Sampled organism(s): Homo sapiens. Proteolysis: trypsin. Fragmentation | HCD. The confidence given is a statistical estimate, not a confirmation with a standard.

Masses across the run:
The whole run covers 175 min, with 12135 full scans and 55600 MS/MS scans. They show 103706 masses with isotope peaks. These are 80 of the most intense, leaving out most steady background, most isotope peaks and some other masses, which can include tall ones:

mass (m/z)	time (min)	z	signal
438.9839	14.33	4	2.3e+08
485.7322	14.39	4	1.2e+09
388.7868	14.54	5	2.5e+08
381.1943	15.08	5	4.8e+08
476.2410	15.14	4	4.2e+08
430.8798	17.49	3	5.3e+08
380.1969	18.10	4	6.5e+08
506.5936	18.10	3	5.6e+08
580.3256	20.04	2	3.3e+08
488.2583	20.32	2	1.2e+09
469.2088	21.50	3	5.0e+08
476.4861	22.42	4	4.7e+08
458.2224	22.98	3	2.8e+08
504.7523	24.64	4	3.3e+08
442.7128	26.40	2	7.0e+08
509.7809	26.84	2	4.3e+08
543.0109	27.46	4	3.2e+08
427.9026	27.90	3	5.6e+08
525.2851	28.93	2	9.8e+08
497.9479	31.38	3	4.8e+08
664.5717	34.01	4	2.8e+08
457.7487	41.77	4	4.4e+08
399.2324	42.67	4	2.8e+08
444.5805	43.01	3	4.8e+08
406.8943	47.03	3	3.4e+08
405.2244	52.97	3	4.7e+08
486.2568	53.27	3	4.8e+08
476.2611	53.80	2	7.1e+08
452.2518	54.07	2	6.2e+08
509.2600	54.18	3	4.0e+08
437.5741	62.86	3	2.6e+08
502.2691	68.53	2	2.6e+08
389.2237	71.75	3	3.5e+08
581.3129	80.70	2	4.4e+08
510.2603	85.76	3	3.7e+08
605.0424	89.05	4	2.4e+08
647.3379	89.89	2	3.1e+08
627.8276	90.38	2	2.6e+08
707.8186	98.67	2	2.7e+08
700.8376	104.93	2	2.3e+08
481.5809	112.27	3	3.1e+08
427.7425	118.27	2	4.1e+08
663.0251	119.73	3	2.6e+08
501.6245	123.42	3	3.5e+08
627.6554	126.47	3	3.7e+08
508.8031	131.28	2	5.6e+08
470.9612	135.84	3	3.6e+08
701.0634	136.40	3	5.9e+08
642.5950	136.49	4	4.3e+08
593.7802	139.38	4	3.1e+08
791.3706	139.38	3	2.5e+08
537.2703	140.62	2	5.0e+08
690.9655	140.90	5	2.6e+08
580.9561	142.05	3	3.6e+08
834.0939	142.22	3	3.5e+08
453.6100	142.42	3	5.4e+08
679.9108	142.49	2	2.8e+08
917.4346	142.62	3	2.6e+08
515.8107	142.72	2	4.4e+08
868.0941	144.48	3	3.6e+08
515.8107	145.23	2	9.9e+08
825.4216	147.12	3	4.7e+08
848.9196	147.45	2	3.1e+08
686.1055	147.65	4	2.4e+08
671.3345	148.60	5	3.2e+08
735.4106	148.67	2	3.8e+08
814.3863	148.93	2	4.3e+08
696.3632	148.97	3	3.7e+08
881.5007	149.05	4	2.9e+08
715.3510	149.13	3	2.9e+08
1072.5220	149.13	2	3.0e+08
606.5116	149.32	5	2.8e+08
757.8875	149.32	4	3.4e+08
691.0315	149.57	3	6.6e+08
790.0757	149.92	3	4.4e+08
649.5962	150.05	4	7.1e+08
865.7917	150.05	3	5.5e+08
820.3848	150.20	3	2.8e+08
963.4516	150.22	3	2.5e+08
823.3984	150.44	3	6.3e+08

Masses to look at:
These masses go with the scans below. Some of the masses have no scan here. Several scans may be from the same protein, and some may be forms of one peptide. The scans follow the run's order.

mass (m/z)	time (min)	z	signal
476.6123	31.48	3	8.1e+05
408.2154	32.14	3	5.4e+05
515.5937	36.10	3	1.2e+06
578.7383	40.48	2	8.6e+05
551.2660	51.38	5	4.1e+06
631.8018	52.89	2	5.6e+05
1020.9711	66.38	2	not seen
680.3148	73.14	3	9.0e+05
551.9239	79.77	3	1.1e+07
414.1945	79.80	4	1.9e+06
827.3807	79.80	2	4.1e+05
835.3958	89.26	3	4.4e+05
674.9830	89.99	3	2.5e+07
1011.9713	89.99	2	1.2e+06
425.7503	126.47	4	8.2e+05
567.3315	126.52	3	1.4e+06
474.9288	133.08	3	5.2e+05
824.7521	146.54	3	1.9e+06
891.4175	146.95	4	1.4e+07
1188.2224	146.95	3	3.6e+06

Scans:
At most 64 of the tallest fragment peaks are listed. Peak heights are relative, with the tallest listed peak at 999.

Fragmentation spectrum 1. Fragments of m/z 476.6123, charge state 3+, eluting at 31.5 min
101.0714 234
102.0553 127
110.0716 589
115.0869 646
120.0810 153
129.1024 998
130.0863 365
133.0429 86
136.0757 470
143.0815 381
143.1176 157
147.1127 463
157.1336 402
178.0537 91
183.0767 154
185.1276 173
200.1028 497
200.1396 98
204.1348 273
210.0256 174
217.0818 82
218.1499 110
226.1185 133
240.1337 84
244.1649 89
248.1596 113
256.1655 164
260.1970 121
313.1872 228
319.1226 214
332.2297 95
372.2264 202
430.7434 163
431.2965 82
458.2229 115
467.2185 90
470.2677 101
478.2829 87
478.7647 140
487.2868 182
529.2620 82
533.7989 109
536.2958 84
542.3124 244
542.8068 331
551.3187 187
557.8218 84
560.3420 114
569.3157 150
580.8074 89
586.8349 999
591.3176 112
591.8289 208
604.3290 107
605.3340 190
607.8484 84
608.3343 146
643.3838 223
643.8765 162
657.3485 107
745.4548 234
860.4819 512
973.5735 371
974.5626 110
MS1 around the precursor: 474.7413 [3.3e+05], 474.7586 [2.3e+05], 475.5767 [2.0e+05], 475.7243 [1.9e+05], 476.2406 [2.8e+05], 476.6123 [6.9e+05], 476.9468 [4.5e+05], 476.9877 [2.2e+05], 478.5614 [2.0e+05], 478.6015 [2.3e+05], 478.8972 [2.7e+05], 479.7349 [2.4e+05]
Peptide: AAIAQLN(+0.98)GKEVKGK
Est. probability: 99%
Runners-up: -
Labelled peaks: [(147.1127, "y1"), (204.1348, "y2"), (332.2297, "y3"), (431.2965, "y4"), (560.3420, "y5"), (745.4548, "y7"), (860.4819, "y8"), (430.7434, "y8^2"), (973.5735, "y9"), (487.2868, "y9^2"), (551.3187, "y10^2"), (586.8349, "y11^2"), (643.3838, "y12^2"), (143.0815, "b2"), (256.1655, "b3"), (129.1024, "y1-18"), (130.0863, "y1-17"), (478.2829, "y9-18^2"), (542.3124, "y10-18^2"), (542.8068, "y10-17^2"), (604.3290, "b12-17^2"), (115.0869, "a2"), (157.1336, "int AI-28"), (185.1276, "int AI"), (200.1028, "int AQ"), (313.1872, "int IAQ"), (101.0714, "immonium Q"), (102.0553, "immonium E")]

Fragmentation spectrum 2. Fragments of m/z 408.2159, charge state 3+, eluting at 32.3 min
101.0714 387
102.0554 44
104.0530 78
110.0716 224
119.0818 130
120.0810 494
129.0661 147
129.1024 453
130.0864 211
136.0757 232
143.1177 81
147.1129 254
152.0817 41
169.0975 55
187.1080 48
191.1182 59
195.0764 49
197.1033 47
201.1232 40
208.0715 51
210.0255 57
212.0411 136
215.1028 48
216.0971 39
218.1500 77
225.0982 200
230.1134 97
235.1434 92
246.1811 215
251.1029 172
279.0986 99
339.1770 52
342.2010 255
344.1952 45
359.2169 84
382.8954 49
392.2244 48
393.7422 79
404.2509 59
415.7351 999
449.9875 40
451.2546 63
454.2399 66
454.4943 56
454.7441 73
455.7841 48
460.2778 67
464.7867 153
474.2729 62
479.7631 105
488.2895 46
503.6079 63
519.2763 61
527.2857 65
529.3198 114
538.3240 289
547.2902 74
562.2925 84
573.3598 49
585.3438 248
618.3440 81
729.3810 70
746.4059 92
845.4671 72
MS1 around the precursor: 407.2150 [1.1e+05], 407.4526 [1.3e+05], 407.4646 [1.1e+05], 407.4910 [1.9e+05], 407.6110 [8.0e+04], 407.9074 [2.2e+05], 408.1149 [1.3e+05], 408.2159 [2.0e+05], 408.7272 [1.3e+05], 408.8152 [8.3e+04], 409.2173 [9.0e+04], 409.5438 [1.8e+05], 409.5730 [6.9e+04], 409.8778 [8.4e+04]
Peptide: VDYVQVDKEK
Est. probability: 99%
Runners-up: -
Labelled peaks: [(147.1129, "y1"), (404.2509, "y3"), (519.2763, "y4"), (618.3440, "y5"), (746.4059, "y6"), (845.4671, "y7"), (562.2925, "y9^2"), (215.1028, "b2"), (129.1024, "y1-18"), (130.0864, "y1-17"), (729.3810, "y6-17"), (187.1080, "a2"), (101.0714, "immonium Q"), (102.0554, "immonium E"), (136.0757, "immonium Y")]

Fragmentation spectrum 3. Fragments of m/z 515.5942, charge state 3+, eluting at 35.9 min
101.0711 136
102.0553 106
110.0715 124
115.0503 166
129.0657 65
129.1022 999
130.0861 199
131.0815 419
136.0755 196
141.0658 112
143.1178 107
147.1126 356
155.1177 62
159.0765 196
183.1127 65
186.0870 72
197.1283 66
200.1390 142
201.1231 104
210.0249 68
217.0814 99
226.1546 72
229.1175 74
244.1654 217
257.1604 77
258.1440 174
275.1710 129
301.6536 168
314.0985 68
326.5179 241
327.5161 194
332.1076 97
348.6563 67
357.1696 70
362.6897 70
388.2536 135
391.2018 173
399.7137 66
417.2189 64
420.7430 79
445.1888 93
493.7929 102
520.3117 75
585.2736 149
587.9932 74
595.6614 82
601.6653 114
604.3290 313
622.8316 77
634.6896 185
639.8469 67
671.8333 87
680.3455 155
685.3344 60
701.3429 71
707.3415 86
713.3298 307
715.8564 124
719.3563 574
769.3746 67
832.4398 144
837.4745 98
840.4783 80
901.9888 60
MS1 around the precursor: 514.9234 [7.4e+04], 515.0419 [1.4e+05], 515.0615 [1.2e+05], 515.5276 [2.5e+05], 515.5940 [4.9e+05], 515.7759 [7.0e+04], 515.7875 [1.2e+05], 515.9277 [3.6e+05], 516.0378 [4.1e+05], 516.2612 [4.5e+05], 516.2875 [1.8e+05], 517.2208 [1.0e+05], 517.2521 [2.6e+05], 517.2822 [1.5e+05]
Peptide: GGADRQQLDSELQK
Est. probability: 99%
Runners-up: -
Labelled peaks: [(147.1126, "y1"), (275.1710, "y2"), (388.2536, "y3"), (604.3290, "y5"), (719.3563, "y6"), (832.4398, "y7"), (622.8316, "y10^2"), (680.3455, "y11^2"), (115.0503, "b2"), (186.0870, "b3"), (585.2736, "b6"), (713.3298, "b7"), (357.1696, "b7^2"), (129.1022, "y1-18"), (130.0861, "y1-17"), (257.1604, "y2-18"), (258.1440, "y2-17"), (701.3429, "y6-18"), (671.8333, "y11-17^2"), (348.6563, "b7-17^2"), (685.3344, "a7"), (314.0985, "int DSE-18"), (332.1076, "int DSE"), (445.1888, "int LDSE"), (101.0711, "immonium Q"), (102.0553, "immonium E")]

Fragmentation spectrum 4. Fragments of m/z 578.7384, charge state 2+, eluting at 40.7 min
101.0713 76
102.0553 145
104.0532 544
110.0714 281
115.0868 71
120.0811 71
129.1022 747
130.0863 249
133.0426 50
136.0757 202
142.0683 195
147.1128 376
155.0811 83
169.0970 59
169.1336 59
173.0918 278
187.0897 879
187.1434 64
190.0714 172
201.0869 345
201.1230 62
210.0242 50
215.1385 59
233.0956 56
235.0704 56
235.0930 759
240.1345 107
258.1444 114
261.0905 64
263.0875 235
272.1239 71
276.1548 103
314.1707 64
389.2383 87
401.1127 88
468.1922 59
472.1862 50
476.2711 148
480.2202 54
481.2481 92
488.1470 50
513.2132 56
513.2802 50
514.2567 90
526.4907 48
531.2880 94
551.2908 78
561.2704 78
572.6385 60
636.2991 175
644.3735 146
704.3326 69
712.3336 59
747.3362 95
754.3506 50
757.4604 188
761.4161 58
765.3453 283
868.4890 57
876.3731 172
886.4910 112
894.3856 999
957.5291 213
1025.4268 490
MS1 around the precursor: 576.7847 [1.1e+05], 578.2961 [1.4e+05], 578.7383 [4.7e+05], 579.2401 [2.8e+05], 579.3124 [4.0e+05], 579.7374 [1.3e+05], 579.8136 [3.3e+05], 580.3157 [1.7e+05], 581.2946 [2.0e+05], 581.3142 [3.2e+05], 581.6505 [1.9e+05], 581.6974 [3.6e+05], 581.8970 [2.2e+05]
Peptide: MMEEC(+57.02)SLEK
Est. probability: 99%
Runners-up: -
Labelled peaks: [(147.1128, "y1"), (276.1548, "y2"), (389.2383, "y3"), (476.2711, "y4"), (636.2991, "y5"), (765.3453, "y6"), (894.3856, "y7"), (1025.4268, "y8"), (513.2132, "y8^2"), (263.0875, "b2"), (129.1022, "y1-18"), (130.0863, "y1-17"), (258.1444, "y2-18"), (747.3362, "y6-18"), (876.3731, "y7-18"), (235.0930, "a2"), (201.1230, "int SL"), (233.0956, "int ME-28"), (261.0905, "int ME"), (102.0553, "immonium E"), (104.0532, "immonium M"), (133.0426, "immonium C(cam)")]
Probable second peptide in the scan: AEAELLQQQK, charge 2, m/z 579.31; its peaks: b2 201.0869, b3 272.1239, y4 531.2880, y5 644.3735, y6 757.4604, y8 957.5291

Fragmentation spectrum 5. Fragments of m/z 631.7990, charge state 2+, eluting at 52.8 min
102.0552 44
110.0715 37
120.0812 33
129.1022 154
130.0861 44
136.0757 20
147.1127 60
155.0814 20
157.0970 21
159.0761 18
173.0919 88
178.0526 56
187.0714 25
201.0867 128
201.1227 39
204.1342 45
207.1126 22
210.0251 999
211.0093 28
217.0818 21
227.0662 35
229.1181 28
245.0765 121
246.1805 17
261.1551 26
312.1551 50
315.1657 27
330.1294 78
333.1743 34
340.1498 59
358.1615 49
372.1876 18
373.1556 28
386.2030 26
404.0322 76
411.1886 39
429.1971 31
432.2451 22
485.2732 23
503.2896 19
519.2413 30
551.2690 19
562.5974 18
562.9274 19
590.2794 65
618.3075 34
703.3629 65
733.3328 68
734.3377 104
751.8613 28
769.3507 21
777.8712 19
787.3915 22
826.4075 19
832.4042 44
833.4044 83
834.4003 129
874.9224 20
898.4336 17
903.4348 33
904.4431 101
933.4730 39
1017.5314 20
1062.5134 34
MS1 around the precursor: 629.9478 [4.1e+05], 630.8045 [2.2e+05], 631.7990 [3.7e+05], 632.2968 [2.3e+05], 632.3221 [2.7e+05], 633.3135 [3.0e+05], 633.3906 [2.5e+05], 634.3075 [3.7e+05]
Peptide: AEEVMLAEENK
Est. probability: 99%
Runners-up: -
Labelled peaks: [(147.1127, "y1"), (261.1551, "y2"), (519.2413, "y4"), (590.2794, "y5"), (703.3629, "y6"), (834.4003, "y7"), (933.4730, "y8"), (1062.5134, "y9"), (201.0867, "b2"), (330.1294, "b3"), (429.1971, "b4"), (129.1022, "y1-18"), (130.0861, "y1-17"), (372.1876, "y3-18"), (411.1886, "b4-18"), (173.0919, "a2"), (340.1498, "int EEV-18"), (358.1615, "int EEV"), (102.0552, "immonium E")]

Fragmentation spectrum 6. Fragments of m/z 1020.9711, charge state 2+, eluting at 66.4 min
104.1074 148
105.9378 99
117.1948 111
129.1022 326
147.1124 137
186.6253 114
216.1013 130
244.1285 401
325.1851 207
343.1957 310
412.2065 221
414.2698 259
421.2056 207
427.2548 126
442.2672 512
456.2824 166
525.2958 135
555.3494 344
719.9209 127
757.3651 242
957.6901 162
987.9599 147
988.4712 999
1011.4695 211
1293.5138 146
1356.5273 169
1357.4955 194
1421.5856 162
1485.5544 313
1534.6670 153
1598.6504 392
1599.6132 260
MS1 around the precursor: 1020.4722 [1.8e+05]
Peptide: KDVVIQDDDVEC(+57.02)TM(+15.99)VEK isolated at M+2
Est. probability: 85%
Runners-up: -
Labelled peaks: [(147.1124, "y1"), (1356.5273, "y11"), (244.1285, "b2"), (343.1957, "b3"), (442.2672, "b4"), (555.3494, "b5"), (129.1022, "y1-18"), (325.1851, "b3-18"), (414.2698, "a4"), (427.2548, "int DVVI")]

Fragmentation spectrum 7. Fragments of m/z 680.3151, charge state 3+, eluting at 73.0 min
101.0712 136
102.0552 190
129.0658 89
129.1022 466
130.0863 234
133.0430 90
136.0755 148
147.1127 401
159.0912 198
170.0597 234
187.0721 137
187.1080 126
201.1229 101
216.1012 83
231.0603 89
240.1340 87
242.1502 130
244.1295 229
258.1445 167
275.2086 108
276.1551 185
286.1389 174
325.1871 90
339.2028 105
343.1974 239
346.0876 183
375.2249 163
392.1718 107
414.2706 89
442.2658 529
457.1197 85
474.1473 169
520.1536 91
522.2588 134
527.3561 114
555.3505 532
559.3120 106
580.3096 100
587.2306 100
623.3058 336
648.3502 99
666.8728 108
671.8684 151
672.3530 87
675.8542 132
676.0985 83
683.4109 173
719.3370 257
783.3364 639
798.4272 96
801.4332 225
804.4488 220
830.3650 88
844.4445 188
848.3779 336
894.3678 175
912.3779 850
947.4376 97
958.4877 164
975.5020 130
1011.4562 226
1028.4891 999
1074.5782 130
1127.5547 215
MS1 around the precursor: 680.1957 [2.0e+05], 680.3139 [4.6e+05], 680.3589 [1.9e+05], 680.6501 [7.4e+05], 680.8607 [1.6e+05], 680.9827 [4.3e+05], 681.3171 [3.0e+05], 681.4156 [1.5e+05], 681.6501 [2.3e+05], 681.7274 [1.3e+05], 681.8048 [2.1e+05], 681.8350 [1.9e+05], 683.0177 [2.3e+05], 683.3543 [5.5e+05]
Peptide: KDVVIQDDDVEC(+57.02)TM(+15.99)VEK
Est. probability: 99%
Runners-up: -
Labelled peaks: [(147.1127, "y1"), (276.1551, "y2"), (375.2249, "y3"), (522.2588, "y4"), (623.3058, "y5"), (783.3364, "y6"), (392.1718, "y6^2"), (912.3779, "y7"), (1011.4562, "y8"), (244.1295, "b2"), (343.1974, "b3"), (442.2658, "b4"), (555.3505, "b5"), (683.4109, "b6"), (1028.4891, "b9"), (1127.5547, "b10"), (129.1022, "y1-18"), (130.0863, "y1-17"), (258.1445, "y2-18"), (559.3120, "y5-64"), (719.3370, "y6-64"), (848.3779, "y7-64"), (894.3678, "y7-18"), (325.1871, "b3-18"), (414.2706, "a4"), (527.3561, "a5"), (231.0603, "int DD"), (242.1502, "int IQ"), (346.0876, "int DDD"), (474.1473, "int QDDD"), (101.0712, "immonium Q"), (102.0552, "immonium E"), (133.0430, "immonium C(cam)")]

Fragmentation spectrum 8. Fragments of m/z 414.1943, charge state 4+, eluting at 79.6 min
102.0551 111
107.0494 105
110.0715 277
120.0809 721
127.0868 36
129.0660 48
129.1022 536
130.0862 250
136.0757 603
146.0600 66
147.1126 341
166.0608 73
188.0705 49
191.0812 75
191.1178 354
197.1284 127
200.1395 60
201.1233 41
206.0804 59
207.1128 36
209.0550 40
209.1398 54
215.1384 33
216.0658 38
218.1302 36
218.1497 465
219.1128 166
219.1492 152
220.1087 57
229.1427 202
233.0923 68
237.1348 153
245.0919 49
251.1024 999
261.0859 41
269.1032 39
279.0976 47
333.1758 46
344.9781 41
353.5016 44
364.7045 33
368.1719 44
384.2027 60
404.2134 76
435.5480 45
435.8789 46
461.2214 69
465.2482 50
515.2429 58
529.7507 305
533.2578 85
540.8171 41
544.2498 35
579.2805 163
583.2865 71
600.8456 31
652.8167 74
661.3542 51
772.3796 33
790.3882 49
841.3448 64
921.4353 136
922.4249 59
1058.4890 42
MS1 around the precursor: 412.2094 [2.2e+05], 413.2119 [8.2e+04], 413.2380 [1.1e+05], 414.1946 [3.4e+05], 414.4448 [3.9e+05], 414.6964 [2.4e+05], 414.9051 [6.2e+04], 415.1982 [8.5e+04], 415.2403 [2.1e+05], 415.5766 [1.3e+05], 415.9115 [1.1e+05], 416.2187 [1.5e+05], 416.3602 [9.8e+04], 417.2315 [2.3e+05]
Peptide: DYAFVHMEKEADAK
Est. probability: 99%
Runners-up: -
Labelled peaks: [(147.1126, "y1"), (218.1497, "y2"), (333.1758, "y3"), (404.2134, "y4"), (533.2578, "y5"), (661.3542, "y6"), (790.3882, "y7"), (921.4353, "y8"), (461.2214, "y8^2"), (1058.4890, "y9"), (529.7507, "y9^2"), (353.5016, "y9^3"), (579.2805, "y10^2"), (652.8167, "y11^2"), (435.5480, "y11^3"), (279.0976, "b2"), (129.1022, "y1-18"), (130.0862, "y1-17"), (200.1395, "y2-18"), (201.1233, "y2-17"), (515.2429, "y5-18"), (772.3796, "y7-18"), (261.0859, "b2-18"), (251.1024, "a2"), (191.1178, "int AF-28"), (209.1398, "int VH-28"), (219.1128, "int AF"), (237.1348, "int VH"), (368.1719, "int VHM"), (384.2027, "int FVH"), (102.0551, "immonium E"), (110.0715, "immonium H"), (120.0809, "immonium F"), (136.0757, "immonium Y"), (435.8789, "y11^3 M+1")]

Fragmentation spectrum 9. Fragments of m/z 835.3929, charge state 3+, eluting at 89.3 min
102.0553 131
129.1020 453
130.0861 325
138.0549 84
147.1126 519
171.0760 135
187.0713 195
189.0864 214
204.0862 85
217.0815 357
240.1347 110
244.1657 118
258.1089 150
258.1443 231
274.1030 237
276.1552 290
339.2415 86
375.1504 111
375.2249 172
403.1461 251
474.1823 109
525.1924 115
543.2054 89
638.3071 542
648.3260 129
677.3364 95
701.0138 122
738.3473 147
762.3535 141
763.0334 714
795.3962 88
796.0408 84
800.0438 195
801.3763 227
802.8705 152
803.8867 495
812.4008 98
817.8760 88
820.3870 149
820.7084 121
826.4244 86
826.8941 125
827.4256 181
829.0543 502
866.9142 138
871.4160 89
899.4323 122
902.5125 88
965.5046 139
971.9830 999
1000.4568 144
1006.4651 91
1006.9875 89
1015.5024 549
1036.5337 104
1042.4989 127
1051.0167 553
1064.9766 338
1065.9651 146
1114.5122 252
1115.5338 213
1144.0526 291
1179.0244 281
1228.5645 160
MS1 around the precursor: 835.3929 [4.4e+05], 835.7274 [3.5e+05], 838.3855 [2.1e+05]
Peptide: TDGEASPLKEAEIREDEEEVEK isolated at M+1
Est. probability: 99%
Runners-up: -
Labelled peaks: [(147.1126, "y1"), (276.1552, "y2"), (375.2249, "y3"), (762.3535, "y6"), (638.3071, "y10^2"), (738.3473, "y12^2"), (802.8705, "y13^2"), (866.9142, "y14^2"), (971.9830, "y16^2"), (1015.5024, "y17^2"), (1051.0167, "y18^2"), (1115.5338, "y19^2"), (1144.0526, "y20^2"), (763.0334, "y20^3"), (801.3763, "y21^3"), (217.0815, "b2"), (274.1030, "b3"), (403.1461, "b4"), (474.1823, "b5"), (1228.5645, "b12"), (871.4160, "b16^2"), (1000.4568, "b18^2"), (1064.9766, "b19^2"), (1114.5122, "b20^2"), (1179.0244, "b21^2"), (129.1020, "y1-18"), (130.0861, "y1-17"), (258.1443, "y2-18"), (1006.9875, "y17-17^2"), (1042.4989, "y18-17^2"), (543.2054, "b6-18"), (189.0864, "a2"), (375.1504, "a4"), (829.0543, "precursor-18^3"), (187.0713, "int GE"), (258.1089, "int GEA"), (339.2415, "int PLK"), (102.0553, "immonium E")]

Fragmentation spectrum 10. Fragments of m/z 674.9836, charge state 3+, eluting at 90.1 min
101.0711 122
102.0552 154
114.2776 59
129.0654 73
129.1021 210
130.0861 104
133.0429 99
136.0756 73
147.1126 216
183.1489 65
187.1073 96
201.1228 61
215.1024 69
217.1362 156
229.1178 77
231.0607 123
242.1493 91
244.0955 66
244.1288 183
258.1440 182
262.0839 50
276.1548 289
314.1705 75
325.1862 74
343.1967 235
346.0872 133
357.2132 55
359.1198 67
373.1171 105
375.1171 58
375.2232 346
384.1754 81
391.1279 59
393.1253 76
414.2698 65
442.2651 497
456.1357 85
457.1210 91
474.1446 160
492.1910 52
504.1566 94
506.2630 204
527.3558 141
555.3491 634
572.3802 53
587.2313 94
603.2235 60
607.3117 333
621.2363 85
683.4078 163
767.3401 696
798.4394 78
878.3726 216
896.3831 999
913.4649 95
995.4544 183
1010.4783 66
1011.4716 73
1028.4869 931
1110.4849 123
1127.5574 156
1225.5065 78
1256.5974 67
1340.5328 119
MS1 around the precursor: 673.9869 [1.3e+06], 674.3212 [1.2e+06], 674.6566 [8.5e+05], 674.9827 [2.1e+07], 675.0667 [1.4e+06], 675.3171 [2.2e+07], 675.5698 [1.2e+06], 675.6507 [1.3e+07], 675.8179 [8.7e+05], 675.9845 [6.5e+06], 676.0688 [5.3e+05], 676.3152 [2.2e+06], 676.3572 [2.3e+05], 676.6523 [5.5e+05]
Compared with scan 7, this peptide measures about 15.99 Da lighter. The peaks in common include scan 7's b4, b5, b6, b9, b10, y1, y2 and y3. Shifted by that mass, divided by the ion's charge: that scan's y4 to 506.2630, y5 to 607.3117, y6 to 767.3401, y6^2 to 384.1754, y7 to 896.3831.
Peptide: KDVVIQDDDVEC(+57.02)TMVEK
Est. probability: 99%
Runners-up: -
Labelled peaks: [(147.1126, "y1"), (276.1548, "y2"), (375.2232, "y3"), (506.2630, "y4"), (607.3117, "y5"), (767.3401, "y6"), (384.1754, "y6^2"), (896.3831, "y7"), (995.4544, "y8"), (1110.4849, "y9"), (1225.5065, "y10"), (1340.5328, "y11"), (244.1288, "b2"), (343.1967, "b3"), (442.2651, "b4"), (555.3491, "b5"), (683.4078, "b6"), (798.4394, "b7"), (913.4649, "b8"), (1028.4869, "b9"), (1127.5574, "b10"), (1256.5974, "b11"), (129.1021, "y1-18"), (130.0861, "y1-17"), (258.1440, "y2-18"), (357.2132, "y3-18"), (878.3726, "y7-18"), (325.1862, "b3-18"), (1010.4783, "b9-18"), (414.2698, "a4"), (527.3558, "a5"), (187.1073, "int DV-28"), (201.1228, "int VE-28"), (215.1024, "int DV"), (229.1178, "int VE"), (231.0607, "int DD"), (242.1493, "int IQ"), (262.0839, "int C(+57.02)T"), (314.1705, "int DVV"), (346.0872, "int DDD"), (359.1198, "int QDD"), (373.1171, "int EC(+57.02)T-18"), (375.1171, "int C(+57.02)TM-18"), (391.1279, "int EC(+57.02)T"), (393.1253, "int C(+57.02)TM"), (474.1446, "int QDDD"), (492.1910, "int C(+57.02)TMV"), (101.0711, "immonium Q"), (102.0552, "immonium E"), (133.0429, "immonium C(cam)")]

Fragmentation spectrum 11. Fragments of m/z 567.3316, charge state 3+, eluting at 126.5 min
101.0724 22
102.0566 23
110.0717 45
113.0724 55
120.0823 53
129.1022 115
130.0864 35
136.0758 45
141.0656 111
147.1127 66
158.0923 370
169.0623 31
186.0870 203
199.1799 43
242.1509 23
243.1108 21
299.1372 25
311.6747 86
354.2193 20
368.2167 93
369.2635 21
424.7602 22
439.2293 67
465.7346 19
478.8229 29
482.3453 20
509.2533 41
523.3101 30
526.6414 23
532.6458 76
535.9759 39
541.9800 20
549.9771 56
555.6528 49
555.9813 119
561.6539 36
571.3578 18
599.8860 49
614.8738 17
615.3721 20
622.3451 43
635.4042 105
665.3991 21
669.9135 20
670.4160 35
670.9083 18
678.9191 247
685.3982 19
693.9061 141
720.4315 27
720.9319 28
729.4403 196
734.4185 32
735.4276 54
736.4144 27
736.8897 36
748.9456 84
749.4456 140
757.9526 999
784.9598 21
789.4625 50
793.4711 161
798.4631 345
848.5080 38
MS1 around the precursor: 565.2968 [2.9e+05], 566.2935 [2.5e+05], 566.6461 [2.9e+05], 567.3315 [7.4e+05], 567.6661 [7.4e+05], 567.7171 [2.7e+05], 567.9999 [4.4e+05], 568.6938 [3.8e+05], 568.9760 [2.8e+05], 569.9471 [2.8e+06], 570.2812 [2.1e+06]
Peptide: NAGTSALEVLRRATIK
Est. probability: 99%
Runners-up: -
Labelled peaks: [(147.1127, "y1"), (478.8229, "y8^2"), (599.8860, "y10^2"), (635.4042, "y11^2"), (678.9191, "y12^2"), (729.4403, "y13^2"), (757.9526, "y14^2"), (793.4711, "y15^2"), (186.0870, "b2"), (243.1108, "b3"), (129.1022, "y1-18"), (130.0864, "y1-17"), (571.3578, "y5-17"), (669.9135, "y12-18^2"), (720.4315, "y13-18^2"), (720.9319, "y13-17^2"), (748.9456, "y14-18^2"), (749.4456, "y14-17^2"), (784.9598, "y15-17^2"), (169.0623, "b2-17"), (158.0923, "a2"), (561.6539, "precursor-17^3"), (369.2635, "int VLR")]

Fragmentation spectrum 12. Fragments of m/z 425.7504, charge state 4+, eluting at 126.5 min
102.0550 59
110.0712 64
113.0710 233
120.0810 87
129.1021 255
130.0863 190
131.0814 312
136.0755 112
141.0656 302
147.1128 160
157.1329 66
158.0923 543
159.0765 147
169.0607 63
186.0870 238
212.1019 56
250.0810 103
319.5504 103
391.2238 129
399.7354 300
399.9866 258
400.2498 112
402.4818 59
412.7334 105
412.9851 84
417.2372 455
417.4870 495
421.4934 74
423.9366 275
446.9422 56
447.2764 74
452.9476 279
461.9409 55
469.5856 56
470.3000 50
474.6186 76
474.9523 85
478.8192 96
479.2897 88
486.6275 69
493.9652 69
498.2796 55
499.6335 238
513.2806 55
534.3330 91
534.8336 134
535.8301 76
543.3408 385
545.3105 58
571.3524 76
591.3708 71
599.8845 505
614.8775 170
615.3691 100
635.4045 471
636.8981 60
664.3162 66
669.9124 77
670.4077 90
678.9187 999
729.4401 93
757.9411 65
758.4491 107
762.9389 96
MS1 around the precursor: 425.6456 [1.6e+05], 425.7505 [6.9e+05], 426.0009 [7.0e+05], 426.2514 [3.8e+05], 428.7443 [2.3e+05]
The same neutral mass as scan 11, in a different charge state and at about the same time. Shared peaks include scan 11's b2, y1, y8^2, y10^2, y11^2, y12^2 and y13^2.
Peptide: NAGTSALEVLRRATIK
Est. probability: 99%
Runners-up: -
Labelled peaks: [(147.1128, "y1"), (478.8192, "y8^2"), (319.5504, "y8^3"), (543.3408, "y9^2"), (599.8845, "y10^2"), (635.4045, "y11^2"), (423.9366, "y11^3"), (678.9187, "y12^2"), (452.9476, "y12^3"), (729.4401, "y13^2"), (486.6275, "y13^3"), (186.0870, "b2"), (129.1021, "y1-18"), (130.0863, "y1-17"), (571.3524, "y5-17"), (534.3330, "y9-18^2"), (534.8336, "y9-17^2"), (591.3708, "y10-17^2"), (669.9124, "y12-18^2"), (670.4077, "y12-17^2"), (169.0607, "b2-17"), (158.0923, "a2"), (421.4934, "precursor-17^4"), (131.0814, "int GT-28"), (141.0656, "int GT-18"), (159.0765, "int GT"), (102.0550, "immonium E")]

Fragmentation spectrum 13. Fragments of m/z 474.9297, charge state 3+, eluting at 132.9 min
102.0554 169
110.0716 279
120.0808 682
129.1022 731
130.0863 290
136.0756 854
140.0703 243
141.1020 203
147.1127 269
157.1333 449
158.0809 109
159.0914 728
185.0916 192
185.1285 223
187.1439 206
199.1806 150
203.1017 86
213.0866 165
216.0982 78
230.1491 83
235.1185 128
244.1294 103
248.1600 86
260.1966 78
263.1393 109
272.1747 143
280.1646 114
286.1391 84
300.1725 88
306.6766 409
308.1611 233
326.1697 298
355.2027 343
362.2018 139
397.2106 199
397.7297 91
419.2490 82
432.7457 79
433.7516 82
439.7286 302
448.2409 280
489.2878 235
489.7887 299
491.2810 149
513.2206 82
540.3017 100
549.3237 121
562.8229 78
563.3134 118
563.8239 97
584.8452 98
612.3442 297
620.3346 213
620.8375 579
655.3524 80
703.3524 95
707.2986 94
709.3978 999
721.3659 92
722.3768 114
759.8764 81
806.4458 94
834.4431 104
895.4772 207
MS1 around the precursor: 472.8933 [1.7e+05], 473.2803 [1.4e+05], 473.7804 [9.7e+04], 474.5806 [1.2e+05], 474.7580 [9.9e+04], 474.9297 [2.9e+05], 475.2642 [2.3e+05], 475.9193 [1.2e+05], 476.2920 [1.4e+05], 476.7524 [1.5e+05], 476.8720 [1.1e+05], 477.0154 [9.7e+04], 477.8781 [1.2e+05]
Peptide: ETLAIWPHLSQK
Est. probability: 99%
Runners-up: -
Labelled peaks: [(147.1127, "y1"), (362.2018, "y3"), (612.3442, "y5"), (306.6766, "y5^2"), (709.3978, "y6"), (355.2027, "y6^2"), (895.4772, "y7"), (448.2409, "y7^2"), (540.3017, "y9^2"), (129.1022, "y1-18"), (130.0863, "y1-17"), (439.7286, "y7-17^2"), (213.0866, "b2-18"), (326.1697, "b3-18"), (397.2106, "b4-18"), (102.0554, "a1"), (203.1017, "a2"), (110.0716, "immonium H"), (159.0914, "immonium W")]

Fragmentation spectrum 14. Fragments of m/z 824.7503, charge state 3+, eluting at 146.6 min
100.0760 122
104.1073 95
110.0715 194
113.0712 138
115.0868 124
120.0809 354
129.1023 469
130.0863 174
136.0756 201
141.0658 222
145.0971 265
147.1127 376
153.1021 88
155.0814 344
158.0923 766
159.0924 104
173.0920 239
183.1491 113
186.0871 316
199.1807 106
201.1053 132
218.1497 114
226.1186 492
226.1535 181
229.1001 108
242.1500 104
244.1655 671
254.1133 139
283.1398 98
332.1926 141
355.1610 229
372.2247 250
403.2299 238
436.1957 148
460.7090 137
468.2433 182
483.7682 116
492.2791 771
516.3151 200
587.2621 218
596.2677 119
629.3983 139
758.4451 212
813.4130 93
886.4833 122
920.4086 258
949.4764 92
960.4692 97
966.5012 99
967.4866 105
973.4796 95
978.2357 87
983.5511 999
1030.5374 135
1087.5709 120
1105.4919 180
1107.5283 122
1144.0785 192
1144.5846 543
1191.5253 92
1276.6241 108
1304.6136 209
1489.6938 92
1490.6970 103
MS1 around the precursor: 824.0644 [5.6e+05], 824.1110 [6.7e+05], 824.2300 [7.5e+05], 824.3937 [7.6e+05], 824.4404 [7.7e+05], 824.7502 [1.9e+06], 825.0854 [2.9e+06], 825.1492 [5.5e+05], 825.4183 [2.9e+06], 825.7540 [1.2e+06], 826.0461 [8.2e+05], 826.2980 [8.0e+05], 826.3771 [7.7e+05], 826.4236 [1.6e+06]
Peptide: NAPMFQRMEPSSLPQEIIANAK
Est. probability: 99%
Runners-up: -
Labelled peaks: [(147.1127, "y1"), (218.1497, "y2"), (332.1926, "y3"), (403.2299, "y4"), (516.3151, "y5"), (629.3983, "y6"), (758.4451, "y7"), (983.5511, "y9"), (492.2791, "y9^2"), (1144.0785, "y20^2"), (186.0871, "b2"), (283.1398, "b3"), (1105.4919, "b9"), (1489.6938, "b13"), (129.1023, "y1-18"), (130.0863, "y1-17"), (483.7682, "y9-17^2"), (158.0923, "a2"), (201.1053, "int PM-28"), (226.1186, "int PQ"), (229.1001, "int PM"), (355.1610, "int PQE"), (468.2433, "int LPQE"), (120.0809, "immonium F"), (1490.6970, "b13 M+1")]

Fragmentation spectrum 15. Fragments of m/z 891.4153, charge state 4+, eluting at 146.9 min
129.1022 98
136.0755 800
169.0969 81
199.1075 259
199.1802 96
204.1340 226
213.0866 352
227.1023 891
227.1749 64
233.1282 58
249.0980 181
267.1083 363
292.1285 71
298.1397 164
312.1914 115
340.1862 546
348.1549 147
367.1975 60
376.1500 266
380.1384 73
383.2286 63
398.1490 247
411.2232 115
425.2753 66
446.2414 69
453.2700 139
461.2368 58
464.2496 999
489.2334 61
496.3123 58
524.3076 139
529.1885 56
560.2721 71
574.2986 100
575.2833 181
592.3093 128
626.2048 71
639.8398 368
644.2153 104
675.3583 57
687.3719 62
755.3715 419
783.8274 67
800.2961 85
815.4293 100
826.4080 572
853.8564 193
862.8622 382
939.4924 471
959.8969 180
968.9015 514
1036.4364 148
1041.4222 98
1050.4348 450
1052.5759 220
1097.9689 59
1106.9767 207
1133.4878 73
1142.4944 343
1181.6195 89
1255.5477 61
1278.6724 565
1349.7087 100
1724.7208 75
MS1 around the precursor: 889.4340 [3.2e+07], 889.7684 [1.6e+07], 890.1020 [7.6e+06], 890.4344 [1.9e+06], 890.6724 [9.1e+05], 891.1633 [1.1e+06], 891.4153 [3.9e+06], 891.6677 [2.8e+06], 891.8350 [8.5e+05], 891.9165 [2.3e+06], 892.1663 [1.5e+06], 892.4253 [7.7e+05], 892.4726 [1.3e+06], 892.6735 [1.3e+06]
Peptide: EHMMDGVTTRTFC(+57.02)GTPDYIAPEIIAYQPYGK isolated at M+1
Est. probability: 99%
Runners-up: -
Labelled peaks: [(204.1340, "y2"), (367.1975, "y3"), (464.2496, "y4"), (592.3093, "y5"), (755.3715, "y6"), (826.4080, "y7"), (939.4924, "y8"), (1052.5759, "y9"), (1181.6195, "y10"), (1278.6724, "y11"), (639.8398, "y11^2"), (1349.7087, "y12"), (675.3583, "y12^2"), (267.1083, "b2"), (398.1490, "b3"), (529.1885, "b4"), (644.2153, "b5"), (783.8274, "b13^2"), (1724.7208, "b15"), (862.8622, "b15^2"), (968.9015, "b17^2"), (1050.4348, "b18^2"), (1106.9767, "b19^2"), (1142.4944, "b20^2"), (1255.5477, "b22^2"), (129.1022, "y1-18"), (446.2414, "y4-18"), (575.2833, "y5-17"), (249.0980, "b2-18"), (380.1384, "b3-18"), (626.2048, "b5-18"), (853.8564, "b15-18^2"), (959.8969, "b17-18^2"), (1041.4222, "b18-18^2"), (1097.9689, "b19-18^2"), (1133.4878, "b20-18^2"), (169.0969, "int AP"), (199.1075, "int TP"), (199.1802, "int II-28"), (213.0866, "int PD"), (227.1023, "int PE"), (227.1749, "int II"), (292.1285, "int YQ"), (298.1397, "int APE"), (340.1862, "int PEI"), (376.1500, "int PDY"), (411.2232, "int IAPE"), (453.2700, "int PEII"), (489.2334, "int PDYI"), (524.3076, "int PEIIA"), (560.2721, "int PDYIA"), (687.3719, "int PEIIAY"), (136.0755, "immonium Y")]

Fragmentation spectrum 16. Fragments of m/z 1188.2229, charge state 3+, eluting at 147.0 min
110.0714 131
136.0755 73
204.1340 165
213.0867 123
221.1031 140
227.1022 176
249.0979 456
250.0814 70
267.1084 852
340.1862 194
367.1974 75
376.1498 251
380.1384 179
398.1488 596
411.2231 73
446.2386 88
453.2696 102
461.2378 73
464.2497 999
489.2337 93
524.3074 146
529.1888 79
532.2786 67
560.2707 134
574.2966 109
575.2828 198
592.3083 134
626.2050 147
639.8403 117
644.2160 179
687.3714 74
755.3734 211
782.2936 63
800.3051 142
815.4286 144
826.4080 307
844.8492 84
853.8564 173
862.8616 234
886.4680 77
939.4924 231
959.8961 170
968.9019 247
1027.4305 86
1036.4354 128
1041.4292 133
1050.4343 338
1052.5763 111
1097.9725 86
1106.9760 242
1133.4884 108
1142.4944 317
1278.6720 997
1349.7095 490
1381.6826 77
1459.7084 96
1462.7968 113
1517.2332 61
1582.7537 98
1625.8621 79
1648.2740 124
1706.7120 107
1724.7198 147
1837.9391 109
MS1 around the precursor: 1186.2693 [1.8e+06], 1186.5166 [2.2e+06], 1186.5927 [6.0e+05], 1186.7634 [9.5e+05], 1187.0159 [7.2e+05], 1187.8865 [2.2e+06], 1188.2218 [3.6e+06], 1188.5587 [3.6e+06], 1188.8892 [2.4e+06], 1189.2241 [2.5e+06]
Peptide: EHMMDGVTTRTFC(+57.02)GTPDYIAPEIIAYQPYGK isolated at M+1
Est. probability: 99%
Runners-up: -
Labelled peaks: [(204.1340, "y2"), (367.1974, "y3"), (464.2497, "y4"), (592.3083, "y5"), (755.3734, "y6"), (826.4080, "y7"), (939.4924, "y8"), (1052.5763, "y9"), (1278.6720, "y11"), (639.8403, "y11^2"), (1349.7095, "y12"), (1462.7968, "y13"), (1625.8621, "y14"), (1837.9391, "y16"), (1381.6826, "y24^2"), (1517.2332, "y27^2"), (1582.7537, "y28^2"), (1648.2740, "y29^2"), (267.1084, "b2"), (398.1488, "b3"), (529.1888, "b4"), (644.2160, "b5"), (800.3051, "b7"), (1724.7198, "b15"), (862.8616, "b15^2"), (968.9019, "b17^2"), (1050.4343, "b18^2"), (1106.9760, "b19^2"), (1142.4944, "b20^2"), (446.2386, "y4-18"), (575.2828, "y5-17"), (249.0979, "b2-18"), (380.1384, "b3-18"), (626.2050, "b5-18"), (782.2936, "b7-18"), (1706.7120, "b15-18"), (853.8564, "b15-18^2"), (959.8961, "b17-18^2"), (1041.4292, "b18-18^2"), (1097.9725, "b19-18^2"), (1133.4884, "b20-18^2"), (213.0867, "int PD"), (227.1022, "int PE"), (340.1862, "int PEI"), (376.1498, "int PDY"), (411.2231, "int IAPE"), (453.2696, "int PEII"), (489.2337, "int PDYI"), (524.3074, "int PEIIA"), (560.2707, "int PDYIA"), (687.3714, "int PEIIAY"), (110.0714, "immonium H"), (136.0755, "immonium Y")]

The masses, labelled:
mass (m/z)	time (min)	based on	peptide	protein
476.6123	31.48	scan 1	AAIAQLN(+0.98)GKEVKGK	RBM14
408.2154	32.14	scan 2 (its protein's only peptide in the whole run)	VDYVQVDKEK	GAB2 (rests on one peptide)
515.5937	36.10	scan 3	GGADRQQLDSELQK	CACNA1E
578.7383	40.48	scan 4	MMEEC(+57.02)SLEK	CACNA1E
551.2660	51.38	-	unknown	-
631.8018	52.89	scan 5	AEEVMLAEENK	CACNA1E
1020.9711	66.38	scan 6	KDVVIQDDDVEC(+57.02)TM(+15.99)VEK isolated at M+2	PRKCA (or a close relative)
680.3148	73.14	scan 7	KDVVIQDDDVEC(+57.02)TM(+15.99)VEK	PRKCA (or a close relative)
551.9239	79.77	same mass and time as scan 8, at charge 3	DYAFVHMEKEADAK	RBM14
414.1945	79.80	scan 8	DYAFVHMEKEADAK	RBM14
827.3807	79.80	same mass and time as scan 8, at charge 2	DYAFVHMEKEADAK	RBM14
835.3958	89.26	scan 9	TDGEASPLKEAEIREDEEEVEK isolated at M+1	CACNA1E
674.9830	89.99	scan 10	KDVVIQDDDVEC(+57.02)TMVEK	PRKCA (or a close relative)
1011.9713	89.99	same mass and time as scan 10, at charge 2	KDVVIQDDDVEC(+57.02)TMVEK	PRKCA (or a close relative)
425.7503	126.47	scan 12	NAGTSALEVLRRATIK	CACNA1E
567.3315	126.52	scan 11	NAGTSALEVLRRATIK	CACNA1E
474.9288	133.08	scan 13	ETLAIWPHLSQK	CACNA1E
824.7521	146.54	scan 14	NAPMFQRMEPSSLPQEIIANAK	CACNA1E
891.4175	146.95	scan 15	EHMMDGVTTRTFC(+57.02)GTPDYIAPEIIAYQPYGK isolated at M+1	PRKCA
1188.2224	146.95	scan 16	EHMMDGVTTRTFC(+57.02)GTPDYIAPEIIAYQPYGK isolated at M+1	PRKCA

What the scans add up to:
- Scans 1 and 8: 2 peptides of RNA-binding protein 14 (RBM14, Q96PK6). These scans cover residues 113-140 of its 669 residues.
- Scans 3, 4, 5, 9, 11, 12, 13 and 14: 7 peptides of Voltage-dependent R-type calcium channel subunit alpha-1E (CACNA1E, Q15878). These scans cover residues 390-416, 1092-1113, 1433-1441, 1824-1849 and 1895-1916 of its 2313 residues.
- Scans 6, 7, 10, 15 and 16: 2 peptides of Protein kinase C alpha type (PRKCA, P17252). These scans cover residues 372-388 and 487-517 of its 672 residues. 1 of the peptides could also come from a close relative.